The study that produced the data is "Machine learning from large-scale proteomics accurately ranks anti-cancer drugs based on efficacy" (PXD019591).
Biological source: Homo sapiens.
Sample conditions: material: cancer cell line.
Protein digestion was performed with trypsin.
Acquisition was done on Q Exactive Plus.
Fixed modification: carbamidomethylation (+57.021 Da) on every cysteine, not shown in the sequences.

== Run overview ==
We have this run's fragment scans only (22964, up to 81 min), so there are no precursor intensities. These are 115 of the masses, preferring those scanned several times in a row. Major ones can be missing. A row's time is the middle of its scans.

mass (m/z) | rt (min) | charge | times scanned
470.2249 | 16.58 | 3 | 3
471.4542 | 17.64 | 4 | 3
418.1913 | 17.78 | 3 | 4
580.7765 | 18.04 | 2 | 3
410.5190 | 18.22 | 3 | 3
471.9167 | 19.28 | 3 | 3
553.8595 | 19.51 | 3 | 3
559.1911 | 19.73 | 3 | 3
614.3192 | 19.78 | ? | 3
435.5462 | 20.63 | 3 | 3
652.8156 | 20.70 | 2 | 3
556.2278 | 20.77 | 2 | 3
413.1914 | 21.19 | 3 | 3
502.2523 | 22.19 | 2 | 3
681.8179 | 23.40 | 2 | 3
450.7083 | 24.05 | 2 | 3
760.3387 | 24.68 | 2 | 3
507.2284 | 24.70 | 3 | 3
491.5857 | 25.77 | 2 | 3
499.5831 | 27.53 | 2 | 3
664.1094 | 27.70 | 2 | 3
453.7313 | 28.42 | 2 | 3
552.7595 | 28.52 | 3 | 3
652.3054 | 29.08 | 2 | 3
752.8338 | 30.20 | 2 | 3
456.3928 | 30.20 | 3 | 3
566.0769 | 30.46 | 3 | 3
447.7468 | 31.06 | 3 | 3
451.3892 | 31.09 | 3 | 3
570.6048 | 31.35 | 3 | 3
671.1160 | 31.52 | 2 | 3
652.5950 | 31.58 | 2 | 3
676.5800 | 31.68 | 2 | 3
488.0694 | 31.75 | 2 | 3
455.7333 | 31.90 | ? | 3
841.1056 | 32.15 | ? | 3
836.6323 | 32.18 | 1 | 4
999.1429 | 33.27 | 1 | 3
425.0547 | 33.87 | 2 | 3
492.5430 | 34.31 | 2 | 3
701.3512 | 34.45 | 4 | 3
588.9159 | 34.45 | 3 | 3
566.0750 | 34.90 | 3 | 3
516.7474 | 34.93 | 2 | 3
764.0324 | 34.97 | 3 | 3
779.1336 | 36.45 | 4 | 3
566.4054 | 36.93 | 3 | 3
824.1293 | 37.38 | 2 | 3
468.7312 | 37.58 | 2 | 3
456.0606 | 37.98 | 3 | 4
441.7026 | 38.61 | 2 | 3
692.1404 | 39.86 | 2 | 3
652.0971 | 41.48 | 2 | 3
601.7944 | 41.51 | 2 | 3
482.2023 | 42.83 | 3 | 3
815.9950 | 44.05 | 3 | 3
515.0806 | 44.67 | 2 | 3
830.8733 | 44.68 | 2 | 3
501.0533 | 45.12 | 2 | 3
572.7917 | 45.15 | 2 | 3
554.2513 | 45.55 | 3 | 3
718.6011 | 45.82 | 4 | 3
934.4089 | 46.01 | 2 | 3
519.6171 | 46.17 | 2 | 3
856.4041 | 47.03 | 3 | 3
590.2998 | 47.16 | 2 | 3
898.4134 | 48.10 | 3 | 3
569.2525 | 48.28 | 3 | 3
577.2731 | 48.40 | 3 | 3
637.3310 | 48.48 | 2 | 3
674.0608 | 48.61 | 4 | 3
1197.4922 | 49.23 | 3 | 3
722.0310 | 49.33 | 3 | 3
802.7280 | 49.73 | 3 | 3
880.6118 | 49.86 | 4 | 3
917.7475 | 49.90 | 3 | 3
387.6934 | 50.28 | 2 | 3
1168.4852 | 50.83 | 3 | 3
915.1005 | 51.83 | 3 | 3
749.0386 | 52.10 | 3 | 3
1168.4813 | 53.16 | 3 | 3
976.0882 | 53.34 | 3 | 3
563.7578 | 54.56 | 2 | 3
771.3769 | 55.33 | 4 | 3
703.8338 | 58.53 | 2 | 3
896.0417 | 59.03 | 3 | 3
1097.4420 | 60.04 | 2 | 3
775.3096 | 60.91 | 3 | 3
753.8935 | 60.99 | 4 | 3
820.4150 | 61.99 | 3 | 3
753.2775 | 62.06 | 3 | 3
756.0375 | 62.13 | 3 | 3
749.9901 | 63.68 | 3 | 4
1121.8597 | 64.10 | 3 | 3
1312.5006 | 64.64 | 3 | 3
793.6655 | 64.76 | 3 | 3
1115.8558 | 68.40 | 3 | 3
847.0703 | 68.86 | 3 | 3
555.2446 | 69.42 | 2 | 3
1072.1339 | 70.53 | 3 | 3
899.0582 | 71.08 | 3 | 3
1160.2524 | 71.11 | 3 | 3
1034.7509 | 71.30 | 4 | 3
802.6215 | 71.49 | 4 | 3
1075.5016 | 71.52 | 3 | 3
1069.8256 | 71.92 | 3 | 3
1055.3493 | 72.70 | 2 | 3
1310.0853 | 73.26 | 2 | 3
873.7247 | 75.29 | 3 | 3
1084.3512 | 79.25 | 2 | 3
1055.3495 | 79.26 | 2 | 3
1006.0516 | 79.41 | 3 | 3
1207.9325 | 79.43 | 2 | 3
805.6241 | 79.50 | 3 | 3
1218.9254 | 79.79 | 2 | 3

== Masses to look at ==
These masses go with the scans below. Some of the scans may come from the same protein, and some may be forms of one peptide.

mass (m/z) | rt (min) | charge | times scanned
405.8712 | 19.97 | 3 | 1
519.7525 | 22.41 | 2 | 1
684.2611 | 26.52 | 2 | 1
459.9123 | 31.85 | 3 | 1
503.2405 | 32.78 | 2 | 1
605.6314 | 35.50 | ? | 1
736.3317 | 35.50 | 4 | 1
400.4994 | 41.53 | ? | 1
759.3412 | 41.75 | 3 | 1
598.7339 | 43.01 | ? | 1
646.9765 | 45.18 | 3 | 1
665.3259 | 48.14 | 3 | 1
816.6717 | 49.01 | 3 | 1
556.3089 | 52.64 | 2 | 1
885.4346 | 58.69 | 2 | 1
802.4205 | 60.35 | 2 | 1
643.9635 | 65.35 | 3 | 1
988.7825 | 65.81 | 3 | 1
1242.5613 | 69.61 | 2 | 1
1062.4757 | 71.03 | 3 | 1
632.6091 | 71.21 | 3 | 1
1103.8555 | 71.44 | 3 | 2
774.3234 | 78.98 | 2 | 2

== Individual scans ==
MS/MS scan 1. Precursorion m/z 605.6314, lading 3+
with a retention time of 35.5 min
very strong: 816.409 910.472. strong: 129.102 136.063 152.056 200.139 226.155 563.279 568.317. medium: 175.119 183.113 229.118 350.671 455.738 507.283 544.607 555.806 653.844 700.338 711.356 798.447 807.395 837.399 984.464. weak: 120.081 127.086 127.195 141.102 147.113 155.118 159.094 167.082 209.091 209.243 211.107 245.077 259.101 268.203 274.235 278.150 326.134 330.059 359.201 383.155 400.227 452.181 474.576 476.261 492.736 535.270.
Peak identities:
y8	910.472
internal PK	226.155
y5	563.279
y10^2	568.317
b2-98	183.113
b9-18	984.464
y8^2	455.738
y13^2	711.356
y6	700.338
y1	175.119
y12^2	653.844
y6^2	350.671
internal LD	229.118
b9-18^2	492.736
y13^3	474.576
Top hit: LS(+79.97)LDGNPKPIHGTTER 0.99
Protein: SPATS2-like protein (SPATS2L, Q9NUQ6)

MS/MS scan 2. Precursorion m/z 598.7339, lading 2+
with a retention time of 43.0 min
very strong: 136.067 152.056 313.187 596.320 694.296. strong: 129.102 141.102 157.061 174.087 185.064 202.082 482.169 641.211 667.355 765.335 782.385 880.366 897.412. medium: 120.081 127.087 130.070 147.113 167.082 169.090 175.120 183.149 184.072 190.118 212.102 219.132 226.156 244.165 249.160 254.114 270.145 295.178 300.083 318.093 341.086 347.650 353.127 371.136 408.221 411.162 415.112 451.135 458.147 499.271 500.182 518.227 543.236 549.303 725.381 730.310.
Peak identities:
y5-98	596.320
y5	694.296
y3-98	313.187
y1-18	129.102
a2	174.087
y8-98	897.412
b2	202.082
y7-98	782.385
y6-98	667.355
y6	765.335
y7	880.366
y2	244.165
y1	147.113
y4-98	499.271
internal PWS(+79.97)	451.135
internal SDD	318.093
b4-17	415.112
b3-17	300.083
y2-18	226.156
y3	411.162
y5^2	347.650
b2-18	184.072
Top hit: NSDDAPWS(+79.97)PK 0.99
Protein: Histone lysine demethylase PHF8 (PHF8, Q9UPP1)

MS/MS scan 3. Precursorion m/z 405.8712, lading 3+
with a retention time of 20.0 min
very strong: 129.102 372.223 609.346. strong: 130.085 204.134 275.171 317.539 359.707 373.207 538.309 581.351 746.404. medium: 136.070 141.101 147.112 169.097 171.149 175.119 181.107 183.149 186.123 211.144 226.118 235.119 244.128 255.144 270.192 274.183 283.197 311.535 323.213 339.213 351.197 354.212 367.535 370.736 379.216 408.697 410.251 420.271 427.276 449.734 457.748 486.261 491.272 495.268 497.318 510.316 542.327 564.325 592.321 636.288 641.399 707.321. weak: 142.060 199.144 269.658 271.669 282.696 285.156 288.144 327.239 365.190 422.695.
Peak identities:
y1-18	129.102
y4	372.223
b6-98	609.346
y2	204.134
b5-98	538.309
precursor-98^3	373.207
y3	275.171
y1-17	130.085
b7-98	746.404
internal PAG	226.118
b2	270.192
internal PA	169.097
y2-18	186.123
b10-98^2	486.261
y1	147.112
internal PA-28	141.101
b5	636.288
b4-98	410.251
y5^2	255.144
b6	707.321
b3-98	339.213
internal HP	235.119
y4-18	354.212
b9-98^2	457.748
b7^2	422.695
b5-98^2	269.658
Top hit: RLS(+79.97)AQAHPAGK 0.99
Protein: Autophagy-related protein 2 homolog A (ATG2A, Q2TAZ0)

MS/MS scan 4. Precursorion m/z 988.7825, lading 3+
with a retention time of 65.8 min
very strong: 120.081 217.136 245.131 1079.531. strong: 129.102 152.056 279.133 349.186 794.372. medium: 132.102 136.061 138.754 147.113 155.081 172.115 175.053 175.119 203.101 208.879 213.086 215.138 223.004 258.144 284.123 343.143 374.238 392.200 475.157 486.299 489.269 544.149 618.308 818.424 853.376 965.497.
Peak identities:
a2	217.136
b2	245.131
immonium F	120.081
y10	1079.531
y1-18	129.102
y7	818.424
y2-17	258.144
y4	489.269
y5	618.308
y8	965.497
y1	147.113
b3	392.200
y3	374.238
Top hit: MLFSSALVSS(+79.97)HSDNESLGGFSIEDVQK 0.15 / MLFSSALVS(+79.97)SHSDNESLGGFSIEDVQK 0.15 / MLFSSALVSSHS(+79.97)DNESLGGFSIEDVQK 0.15 / MLFSS(+79.97)ALVSSHSDNESLGGFSIEDVQK 0.15
These differ only in where the modification sits.
Protein: PHD finger protein 6 (PHF6, Q8IWS0), if the peptide is right

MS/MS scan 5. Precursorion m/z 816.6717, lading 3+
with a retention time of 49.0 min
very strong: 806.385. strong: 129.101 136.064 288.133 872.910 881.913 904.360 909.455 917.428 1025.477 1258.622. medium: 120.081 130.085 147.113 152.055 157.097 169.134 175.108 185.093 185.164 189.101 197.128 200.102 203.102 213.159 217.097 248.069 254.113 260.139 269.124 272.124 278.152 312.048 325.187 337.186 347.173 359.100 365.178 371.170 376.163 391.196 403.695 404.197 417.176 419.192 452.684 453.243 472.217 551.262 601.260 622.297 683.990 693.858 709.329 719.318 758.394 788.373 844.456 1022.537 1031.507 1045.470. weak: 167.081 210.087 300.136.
Peak identities:
y8-98	806.385
y12-98	1258.622
y17-98^2	917.428
y8	904.360
y16-98^2	881.913
y1-18	129.101
y4-98	404.197
b2	203.102
y1-17	130.085
a2	175.108
y7-98	709.329
y8-98^2	403.695
y13-98^2	693.858
y5-98	551.262
internal SC	248.069
y2-18	260.139
y6-98	622.297
b2-18	185.093
internal PVQ	325.187
immonium F	120.081
internal PV-28	169.134
b4-98	419.192
y1	147.113
b3-98	272.124
y2	278.152
internal SCK	376.163
internal PV	197.128
internal PVQQ	453.243
y3-98	347.173
y8^2	452.684
Top hit: TTS(+79.97)FAESCKPVQQPSAFGS(+79.97)MK 0.80 / TT(+79.97)SFAESCKPVQQPSAFGS(+79.97)MK 0.10 / T(+79.97)TSFAESCKPVQQPSAFGS(+79.97)MK 0.05
These differ only in where the modification sits.
Protein: Glycogen synthase kinase-3 beta (GSK3B, P49841)

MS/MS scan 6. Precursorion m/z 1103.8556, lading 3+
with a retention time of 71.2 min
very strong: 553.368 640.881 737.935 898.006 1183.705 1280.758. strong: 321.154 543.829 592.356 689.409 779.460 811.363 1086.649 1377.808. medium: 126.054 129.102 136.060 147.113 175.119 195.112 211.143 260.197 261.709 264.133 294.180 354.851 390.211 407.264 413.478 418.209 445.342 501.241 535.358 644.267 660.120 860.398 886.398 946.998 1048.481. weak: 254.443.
Peak identities:
y12^2	640.881
y14^2	737.935
y12	1280.758
y5	553.368
y18-98^2	898.006
y11	1183.705
y10^2	543.829
y13^2	689.409
y13	1377.808
y11^2	592.356
y10	1086.649
y7	779.460
b10	1048.481
y18^2	946.998
y2	260.197
y1-18	129.102
internal PPVL	407.264
internal PP	195.112
internal PPV	294.180
internal PLCSAD	644.267
internal PL	211.143
y1	147.113
Top hit: YPLCSADAAVSTT(+79.97)PPGS(+79.97)PPPPPPLPEPPVLK 0.40 / YPLCSADAAVS(+79.97)TTPPGS(+79.97)PPPPPPLPEPPVLK 0.30 / YPLCSADAAVST(+79.97)TPPGS(+79.97)PPPPPPLPEPPVLK 0.10
These differ only in where the modification sits.
Protein: Death-inducer obliterator 1 (DIDO1, Q9BTC0)

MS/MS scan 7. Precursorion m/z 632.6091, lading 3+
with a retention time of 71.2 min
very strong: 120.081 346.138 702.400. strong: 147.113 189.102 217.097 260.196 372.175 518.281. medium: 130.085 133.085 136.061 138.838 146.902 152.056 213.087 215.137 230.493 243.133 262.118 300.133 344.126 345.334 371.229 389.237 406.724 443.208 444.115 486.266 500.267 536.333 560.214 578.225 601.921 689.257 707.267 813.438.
Peak identities:
immonium F	120.081
y6	702.400
b3-98	346.138
y4	518.281
y2	260.196
internal LEE	372.175
y1	147.113
b2-98	217.097
b6-98	707.267
y7-17	813.438
y3	389.237
internal LE	243.133
y3-18	371.229
y4-18	500.267
y1-17	130.085
b3	444.115
internal LE-28	215.137
internal FN	262.118
b5-98	578.225
y7-18^2	406.724
Top hit: S(+79.97)FEMTEFNQALEEIK 0.99
Protein: Serine/threonine-protein kinase RIO2 (RIOK2, Q9BVS4)

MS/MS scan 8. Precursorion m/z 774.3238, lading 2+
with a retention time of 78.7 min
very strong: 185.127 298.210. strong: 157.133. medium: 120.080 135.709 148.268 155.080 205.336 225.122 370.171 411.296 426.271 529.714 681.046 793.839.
Peak identities:
b3	298.210
b2	185.127
a2	157.133
b4	411.296
internal QGPS	370.171
internal GP	155.080
Top hit: ALLLQGPSQSS(+79.97)S(+79.97)EA 0.10 / ALLLQGPSQS(+79.97)SS(+79.97)EA 0.10 / ALLLQGPS(+79.97)QSSS(+79.97)EA 0.10 / ALLLQGPSQS(+79.97)S(+79.97)SEA 0.10
These differ only in where the modification sits.
Protein: Regulator of G-protein signaling 19 (RGS19, P49795), if the peptide is right

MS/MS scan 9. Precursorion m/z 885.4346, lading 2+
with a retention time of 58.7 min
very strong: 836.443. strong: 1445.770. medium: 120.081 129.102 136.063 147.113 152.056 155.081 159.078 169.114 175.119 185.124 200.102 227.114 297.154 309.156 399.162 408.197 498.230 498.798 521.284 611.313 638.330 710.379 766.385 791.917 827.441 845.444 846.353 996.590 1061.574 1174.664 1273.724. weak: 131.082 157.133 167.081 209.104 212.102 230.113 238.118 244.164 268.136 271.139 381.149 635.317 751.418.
Peak identities:
precursor-98^2	836.443
b15-98	1445.770
y2	227.114
y4	399.162
y5	498.230
b11-98	1061.574
b5-98	521.284
y6	611.313
b12-98	1174.664
b13-98	1273.724
b16-98^2	791.917
b4-98	408.197
b8-18	846.353
y7	710.379
internal SA	159.078
b8-98	766.385
y4-18	381.149
b2	268.136
internal SA-28	131.082
y2-18	209.104
Top hit: (-17.03)-QRAS(+79.97)LSSAPVVLVGDHA 0.80 / (-17.03)-QRASLS(+79.97)SAPVVLVGDHA 0.10 / (-17.03)-QRASLSS(+79.97)APVVLVGDHA 0.10
These differ only in where the modification sits.
Protein: MAP kinase-interacting serine/threonine-protein kinase 2 (MKNK2, Q9HBH9)

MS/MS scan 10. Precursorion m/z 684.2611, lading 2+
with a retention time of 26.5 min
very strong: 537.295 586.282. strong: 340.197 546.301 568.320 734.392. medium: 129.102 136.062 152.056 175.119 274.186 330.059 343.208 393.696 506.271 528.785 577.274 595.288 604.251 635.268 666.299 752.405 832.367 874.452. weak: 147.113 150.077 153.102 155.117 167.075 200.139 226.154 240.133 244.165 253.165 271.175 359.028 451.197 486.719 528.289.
Peak identities: none
Top hit: no peptide assigned

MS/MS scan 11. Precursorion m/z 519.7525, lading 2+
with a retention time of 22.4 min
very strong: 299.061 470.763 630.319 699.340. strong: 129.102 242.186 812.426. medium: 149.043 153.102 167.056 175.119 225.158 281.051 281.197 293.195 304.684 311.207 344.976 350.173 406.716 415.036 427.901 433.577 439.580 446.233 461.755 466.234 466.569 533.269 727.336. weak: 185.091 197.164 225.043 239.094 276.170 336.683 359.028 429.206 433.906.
Peak identities:
y6	630.319
precursor-98^2	470.763
y7-98	699.340
b2	242.186
y8-98	812.426
b3-98	311.207
y4	446.233
y1	175.119
b2-17	225.158
y7-98^2	350.173
y8-98^2	406.716
y5	533.269
y4-17	429.206
internal PS	185.091
Top hit: KLS(+79.97)PSPSSR 0.99
Protein: Lamin-B1 (LMNB1, P20700) (or a close relative)

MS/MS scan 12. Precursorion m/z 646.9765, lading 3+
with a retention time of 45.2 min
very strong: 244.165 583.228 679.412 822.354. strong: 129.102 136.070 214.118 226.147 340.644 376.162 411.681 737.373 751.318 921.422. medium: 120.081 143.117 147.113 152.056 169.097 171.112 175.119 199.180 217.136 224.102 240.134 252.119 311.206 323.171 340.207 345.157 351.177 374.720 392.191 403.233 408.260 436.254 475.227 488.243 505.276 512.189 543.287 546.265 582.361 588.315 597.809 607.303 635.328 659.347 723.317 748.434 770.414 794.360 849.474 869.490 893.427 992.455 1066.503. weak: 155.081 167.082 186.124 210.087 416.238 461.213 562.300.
Peak identities: none
Top hit: not identified

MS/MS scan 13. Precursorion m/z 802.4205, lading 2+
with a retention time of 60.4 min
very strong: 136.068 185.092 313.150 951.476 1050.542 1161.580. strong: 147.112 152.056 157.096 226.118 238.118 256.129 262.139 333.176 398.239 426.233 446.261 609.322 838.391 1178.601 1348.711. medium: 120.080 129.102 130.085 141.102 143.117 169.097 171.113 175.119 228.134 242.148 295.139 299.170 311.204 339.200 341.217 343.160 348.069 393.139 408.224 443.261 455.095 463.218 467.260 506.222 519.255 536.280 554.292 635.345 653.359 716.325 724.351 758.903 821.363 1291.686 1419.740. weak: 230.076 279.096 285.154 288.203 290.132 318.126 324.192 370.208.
Peak identities:
y8	951.476
y9	1050.542
b2	185.092
b4	313.150
y10-17	1161.580
y7	838.391
a5	398.239
a2	157.096
y5	609.322
y10	1178.601
y12	1348.711
b3-18	238.118
b3	256.129
y3	333.176
b5	426.233
y2	262.139
internal PAG	226.118
y4	446.261
y1	147.112
b6	554.292
y1-18	129.102
b5-18	408.224
internal LQ	242.148
y13	1419.740
b6-18	536.280
internal GLQ	299.170
internal PA	169.097
internal PAGL	339.200
y11	1291.686
y6	724.351
internal LNDY	506.222
b7	653.359
b4-18	295.139
internal PAGLQ	467.260
internal NDY	393.139
y14^2	758.903
y1-17	130.085
internal LND	343.160
internal GL-28	143.117
internal PA-28	141.102
internal GL	171.113
internal LQV	341.217
a3	228.134
y7-17	821.363
b7-18	635.345
internal DYLA	463.218
a4	285.154
internal ND	230.076
internal AGLQ	370.208
internal DY	279.096
Top hit: SPAGLQVLNDYLADK 0.99
Protein: Elongation factor 1-beta (EEF1B2, P24534)

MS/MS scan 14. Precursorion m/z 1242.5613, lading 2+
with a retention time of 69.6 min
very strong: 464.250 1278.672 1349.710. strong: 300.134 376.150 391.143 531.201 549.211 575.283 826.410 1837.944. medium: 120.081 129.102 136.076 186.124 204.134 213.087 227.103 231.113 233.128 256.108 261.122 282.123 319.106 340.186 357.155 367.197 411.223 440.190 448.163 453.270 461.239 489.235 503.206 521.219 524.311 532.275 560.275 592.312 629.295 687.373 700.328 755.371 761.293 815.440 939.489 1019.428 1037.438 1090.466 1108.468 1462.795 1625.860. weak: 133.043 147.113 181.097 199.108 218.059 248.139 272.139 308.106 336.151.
Peak identities:
y4	464.250
y11	1278.672
y12	1349.710
b5-98	549.211
b3-98	391.143
y7	826.410
y16	1837.944
y5-17	575.283
internal PDY	376.150
y2	204.134
b4-98	448.163
y6	755.371
internal PEI	340.186
y8	939.489
internal PD	213.087
internal PEIIA	524.311
b10-98	1108.468
internal PDYIA	560.275
y13	1462.795
y5	592.312
internal PDYI	489.235
b9-98	1037.438
internal PEIIAY	687.373
b7-98	761.293
internal PE	227.103
internal PEII	453.270
y3	367.197
immonium F	120.081
immonium Y	136.076
y2-18	186.124
internal IAPE	411.223
internal PY-28	233.128
internal CGT	319.106
internal PY	261.122
y14	1625.860
b2-98	231.113
y1-18	129.102
internal CG	218.059
immonium C(cam)	133.043
internal FC	308.106
y1	147.113
internal TP-18	181.097
internal TP	199.108
Top hit: T(+79.97)FCGTPDYIAPEIIAYQPYGK 0.95
Protein: Protein kinase C alpha type (PRKCA, P17252) (or a close relative)

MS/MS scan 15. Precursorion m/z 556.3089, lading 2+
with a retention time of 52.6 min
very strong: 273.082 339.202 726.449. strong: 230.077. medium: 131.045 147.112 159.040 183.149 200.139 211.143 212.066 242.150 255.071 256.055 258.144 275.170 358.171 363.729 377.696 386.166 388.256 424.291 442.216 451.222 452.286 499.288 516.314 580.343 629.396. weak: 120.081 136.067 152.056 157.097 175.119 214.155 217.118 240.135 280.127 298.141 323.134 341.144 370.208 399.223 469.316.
Peak identities:
y6	726.449
b2	273.082
internal PIQ	339.202
b1	159.040
internal LPIQ	452.286
b2-18	255.071
y3	388.256
y4	516.314
y2-17	258.144
internal IQ	242.150
internal PIQIQ	580.343
internal LP-28	183.149
y1	147.112
y6^2	363.729
y5	629.396
y4-17	499.288
b2-17	256.055
internal LP	211.143
y2	275.170
a1	131.045
a3	358.171
b3	386.166
internal QIQ	370.208
internal IQ-28	214.155
Top hit: (+43.01)-DNLPIQIQK 0.85
Protein: Spermatid perinuclear RNA-binding protein (STRBP, Q96SI9)

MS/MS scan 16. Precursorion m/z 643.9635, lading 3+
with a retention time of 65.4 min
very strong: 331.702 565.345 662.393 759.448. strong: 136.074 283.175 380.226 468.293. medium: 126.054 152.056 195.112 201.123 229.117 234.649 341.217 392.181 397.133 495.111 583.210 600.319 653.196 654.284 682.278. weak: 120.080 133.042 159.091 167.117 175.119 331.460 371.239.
Peak identities:
y7	759.448
y5	565.345
y6^2	331.702
y6	662.393
y7^2	380.226
y5^2	283.175
y4	468.293
immonium Y	136.074
a2	201.123
b2	229.117
internal PDS(+79.97)D	495.111
y4^2	234.649
internal PP	195.112
b3	392.181
y3	371.239
immonium W	159.091
y1	175.119
internal PP-28	167.117
Top hit: DLYPDS(+79.97)DWVPPPPPVR 0.95
Protein: RNA-binding protein 15 (RBM15, Q96T37)

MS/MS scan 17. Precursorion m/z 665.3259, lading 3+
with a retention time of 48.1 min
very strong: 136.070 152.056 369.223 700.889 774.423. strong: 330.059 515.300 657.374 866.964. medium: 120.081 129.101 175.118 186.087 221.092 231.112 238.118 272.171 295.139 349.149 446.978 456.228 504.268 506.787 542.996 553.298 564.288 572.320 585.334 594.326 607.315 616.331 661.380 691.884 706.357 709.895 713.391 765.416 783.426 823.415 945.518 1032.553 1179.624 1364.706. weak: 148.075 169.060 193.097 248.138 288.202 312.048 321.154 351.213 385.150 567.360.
Peak identities:
y15-98^2	774.423
y14-98^2	700.889
y3	369.223
y13-98^2	657.374
y10-98^2	515.300
y17-98^2	866.964
b3	349.149
y1	175.118
y11-98^2	572.320
y10^2	564.288
b2	221.092
y15^2	823.415
y13^2	706.357
immonium F	120.081
internal GQ	186.087
y2	272.171
y3-18	351.213
a2	193.097
a3	321.154
Top hit: YGQFSGLNPGGRPIT(+79.97)PPR 0.99
Protein: Serine/threonine-protein phosphatase PP1-alpha catalytic subunit (PPP1CA, P62136)

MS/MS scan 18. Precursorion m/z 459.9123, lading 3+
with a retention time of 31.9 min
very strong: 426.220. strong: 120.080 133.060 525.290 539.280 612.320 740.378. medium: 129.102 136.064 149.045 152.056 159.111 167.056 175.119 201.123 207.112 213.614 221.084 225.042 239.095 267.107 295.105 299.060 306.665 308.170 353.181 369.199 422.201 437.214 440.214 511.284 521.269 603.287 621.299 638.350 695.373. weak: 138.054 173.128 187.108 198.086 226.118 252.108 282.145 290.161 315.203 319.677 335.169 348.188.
Peak identities:
y4	426.220
b6	539.280
y8	740.378
y6	612.320
y5	525.290
y1	175.119
b6-18	521.269
b5	440.214
b8	695.373
b7	638.350
a6	511.284
internal SV-28	159.111
b4	353.181
y3	369.199
b5-18	422.201
y4^2	213.614
y6^2	306.665
b4-18	335.169
b3	282.145
internal SV	187.108
internal GGH	252.108
Top hit: PPSASVVGASVGGHR 0.99
Protein: RNA-binding protein 15 (RBM15, Q96T37)

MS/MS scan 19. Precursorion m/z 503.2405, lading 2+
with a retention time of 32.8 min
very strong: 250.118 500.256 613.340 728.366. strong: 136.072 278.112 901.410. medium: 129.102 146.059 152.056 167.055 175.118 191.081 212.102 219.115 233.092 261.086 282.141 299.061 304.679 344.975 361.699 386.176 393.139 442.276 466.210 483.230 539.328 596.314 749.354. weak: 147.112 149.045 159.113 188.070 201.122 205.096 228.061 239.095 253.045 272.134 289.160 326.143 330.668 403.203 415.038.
Peak identities:
y4	500.256
y5	613.340
y6	728.366
a2	250.118
b2	278.112
b2-17	261.086
y4-17	483.230
b3	393.139
y1	175.118
internal PN	212.102
y5-17	596.314
y3-17	386.176
y3	403.203
y2-17	272.134
y2	289.160
internal PNN	326.143
Top hit: NYDLPNNR 0.99
Protein: Eukaryotic initiation factor 4A-III (EIF4A3, P38919)

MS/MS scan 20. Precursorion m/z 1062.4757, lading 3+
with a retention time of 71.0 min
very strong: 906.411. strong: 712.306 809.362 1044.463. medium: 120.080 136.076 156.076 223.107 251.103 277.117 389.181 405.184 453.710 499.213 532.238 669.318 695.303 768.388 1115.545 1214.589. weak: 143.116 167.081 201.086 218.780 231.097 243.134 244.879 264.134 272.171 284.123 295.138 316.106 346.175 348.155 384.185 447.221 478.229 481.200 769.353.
Peak identities:
y8	906.411
y6	712.306
y7	809.362
y8^2	453.710
internal PSQAD	499.213
b5-18	532.238
b6-18	695.303
b2	251.103
y1	156.076
y7^2	405.184
a2	223.107
immonium F	120.080
internal FE	277.117
immonium Y	136.076
internal FEA	348.155
y2	316.106
internal PSQA	384.185
internal PPPAD	478.229
internal YVPS	447.221
b3-18	346.175
internal IE	243.134
internal PAD	284.123
internal EA	201.086
Top hit: SYIEGYVPSQADVAVFEAVSS(+79.97)PPPADLCH 0.30 / SYIEGYVPSQADVAVFEAVS(+79.97)SPPPADLCH 0.15 / S(+79.97)YIEGYVPSQADVAVFEAVSSPPPADLCH 0.05
These differ only in where the modification sits.
Protein: Elongation factor 1-beta (EEF1B2, P24534), if the peptide is right

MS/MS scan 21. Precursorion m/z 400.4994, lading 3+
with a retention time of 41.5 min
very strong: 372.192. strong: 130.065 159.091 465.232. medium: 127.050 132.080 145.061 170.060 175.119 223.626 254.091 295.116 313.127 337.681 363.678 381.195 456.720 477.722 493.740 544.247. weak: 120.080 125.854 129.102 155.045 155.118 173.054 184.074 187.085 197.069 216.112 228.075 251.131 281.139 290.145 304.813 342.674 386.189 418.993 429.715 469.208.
Peak identities:
y6-98^2	372.192
y7-98^2	465.232
immonium W	159.091
y1	175.119
y3^2	223.626
y8-98^2	493.740
y5^2	337.681
a2	145.061
y4-17	544.247
b2	173.054
y4^2	281.139
y2	290.145
b2-18	155.045
Top hit: DGWS(+79.97)LDRDR 0.99
Protein: RNA-binding protein 15 (RBM15, Q96T37)

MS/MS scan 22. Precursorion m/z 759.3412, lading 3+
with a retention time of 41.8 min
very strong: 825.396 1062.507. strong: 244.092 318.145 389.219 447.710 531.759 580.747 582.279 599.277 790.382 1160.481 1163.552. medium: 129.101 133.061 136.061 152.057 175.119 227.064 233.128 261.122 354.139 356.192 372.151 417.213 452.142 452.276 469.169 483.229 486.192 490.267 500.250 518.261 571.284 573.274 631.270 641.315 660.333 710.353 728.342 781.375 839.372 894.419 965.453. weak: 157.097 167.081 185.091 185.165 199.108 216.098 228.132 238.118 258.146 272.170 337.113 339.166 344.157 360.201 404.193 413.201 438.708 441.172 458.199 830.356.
Peak identities:
y11-98	1062.507
y8	825.396
y16-98^2	790.382
y11-98^2	531.759
y12-98^2	582.279
b5	599.277
y9-98^2	447.710
y11^2	580.747
internal PYG	318.145
y11	1160.481
y12-98	1163.552
b2	244.092
b4	486.192
y16^2	839.372
internal PY-28	233.128
internal PY	261.122
internal PYGV	417.213
internal PYGVT	518.261
b3	372.151
y9-98	894.419
b4-17	469.169
y12^2	631.270
y6	641.315
y10-98	965.453
y10-98^2	483.229
internal GV-28	129.101
internal QNL	356.192
y1	175.119
b3-18	354.139
y7	728.342
a5	571.284
b2-17	227.064
a2	216.098
y8^2	413.201
a4	458.199
internal GV	157.097
y8-18^2	404.193
internal GVT	258.146
internal NL	228.132
a3	344.157
internal TP	199.108
y3	360.201
internal PS	185.091
internal PS-18	167.081
Top hit: DQQNLPYGVTPAS(+79.97)PSGHSQGR 0.99
Protein: Serine/threonine-protein kinase MARK2 (MARK2, Q7KZI7)

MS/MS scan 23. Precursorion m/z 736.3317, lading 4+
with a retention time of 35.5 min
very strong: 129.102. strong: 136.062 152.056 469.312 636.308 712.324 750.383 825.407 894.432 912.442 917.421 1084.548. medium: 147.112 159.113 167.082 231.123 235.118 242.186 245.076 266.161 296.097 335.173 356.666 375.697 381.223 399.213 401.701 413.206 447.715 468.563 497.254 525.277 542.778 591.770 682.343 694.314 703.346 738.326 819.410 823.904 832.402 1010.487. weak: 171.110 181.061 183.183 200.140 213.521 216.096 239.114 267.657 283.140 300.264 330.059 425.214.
Peak identities:
y1-18	129.102
y11-98	1084.548
y18-98^2	917.421
y7	750.383
b8	912.442
b6	712.324
y6-17	636.308
b8-18	894.432
b7	825.407
y11-98^2	542.778
y7^2	375.697
y3	381.223
y5	525.277
y8-98	819.410
b6-18	694.314
b9-18^2	497.254
y14-98^2	738.326
y11^2	591.770
internal PH	235.118
b8-18^2	447.715
b7^2	413.206
b2	266.161
internal ED	245.076
b6^2	356.666
y1	147.112
internal SSLH	425.214
internal VA	171.110
internal HT	239.114
internal PQG	283.140
Top hit: KHTEDTISVASSLHSS(+79.97)PPAS(+79.97)PQGSPHK 0.75 / KHTEDTISVASSLHS(+79.97)SPPAS(+79.97)PQGSPHK 0.10
These differ only in where the modification sits.
Protein: Rap guanine nucleotide exchange factor 6 (RAPGEF6, Q8TEU7)

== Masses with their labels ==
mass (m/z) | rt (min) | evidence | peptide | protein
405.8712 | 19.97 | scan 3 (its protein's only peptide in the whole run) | RLS(+79.97)AQAHPAGK | ATG2A (rests on one peptide)
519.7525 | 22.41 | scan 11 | KLS(+79.97)PSPSSR | LMNB1 (or a close relative)
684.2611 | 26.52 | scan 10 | not assigned | -
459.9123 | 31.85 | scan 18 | PPSASVVGASVGGHR | RBM15
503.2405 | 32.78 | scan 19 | NYDLPNNR | EIF4A3
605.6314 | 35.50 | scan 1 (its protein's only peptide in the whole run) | LS(+79.97)LDGNPKPIHGTTER | SPATS2L (rests on one peptide)
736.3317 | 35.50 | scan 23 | KHTEDTISVASSLHSS(+79.97)PPAS(+79.97)PQGSPHK (site uncertain) | RAPGEF6
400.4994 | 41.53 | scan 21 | DGWS(+79.97)LDRDR | RBM15
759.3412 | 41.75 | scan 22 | DQQNLPYGVTPAS(+79.97)PSGHSQGR | MARK2
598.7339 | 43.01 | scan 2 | NSDDAPWS(+79.97)PK | PHF8
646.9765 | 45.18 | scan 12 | not assigned | -
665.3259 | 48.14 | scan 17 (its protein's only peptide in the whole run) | YGQFSGLNPGGRPIT(+79.97)PPR | PPP1CA (rests on one peptide)
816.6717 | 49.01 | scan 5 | TTS(+79.97)FAESCKPVQQPSAFGS(+79.97)MK (site uncertain) | GSK3B
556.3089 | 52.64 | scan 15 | (+43.01)-DNLPIQIQK | STRBP
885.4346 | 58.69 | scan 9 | (-17.03)-QRAS(+79.97)LSSAPVVLVGDHA (site uncertain) | MKNK2
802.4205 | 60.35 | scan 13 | SPAGLQVLNDYLADK | EEF1B2
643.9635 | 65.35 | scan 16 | DLYPDS(+79.97)DWVPPPPPVR | RBM15
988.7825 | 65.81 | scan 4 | MLFSSALVSS(+79.97)HSDNESLGGFSIEDVQK (only a guess) | PHF6, if the peptide is right
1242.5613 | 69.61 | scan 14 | T(+79.97)FCGTPDYIAPEIIAYQPYGK | PRKCA (or a close relative)
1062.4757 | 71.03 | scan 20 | SYIEGYVPSQADVAVFEAVSS(+79.97)PPPADLCH (only a guess) | EEF1B2, if the peptide is right
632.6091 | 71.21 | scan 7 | S(+79.97)FEMTEFNQALEEIK | RIOK2
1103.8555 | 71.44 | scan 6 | YPLCSADAAVSTT(+79.97)PPGS(+79.97)PPPPPPLPEPPVLK (site uncertain) | DIDO1
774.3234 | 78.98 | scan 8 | ALLLQGPSQSS(+79.97)S(+79.97)EA (only a guess) | RGS19, if the peptide is right

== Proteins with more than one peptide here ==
- Scans 16, 18 and 21: 3 peptides of RNA-binding protein 15 (RBM15, Q96T37). These scans cover residues 267-281, 579-594 and 619-627 of its 977 residues.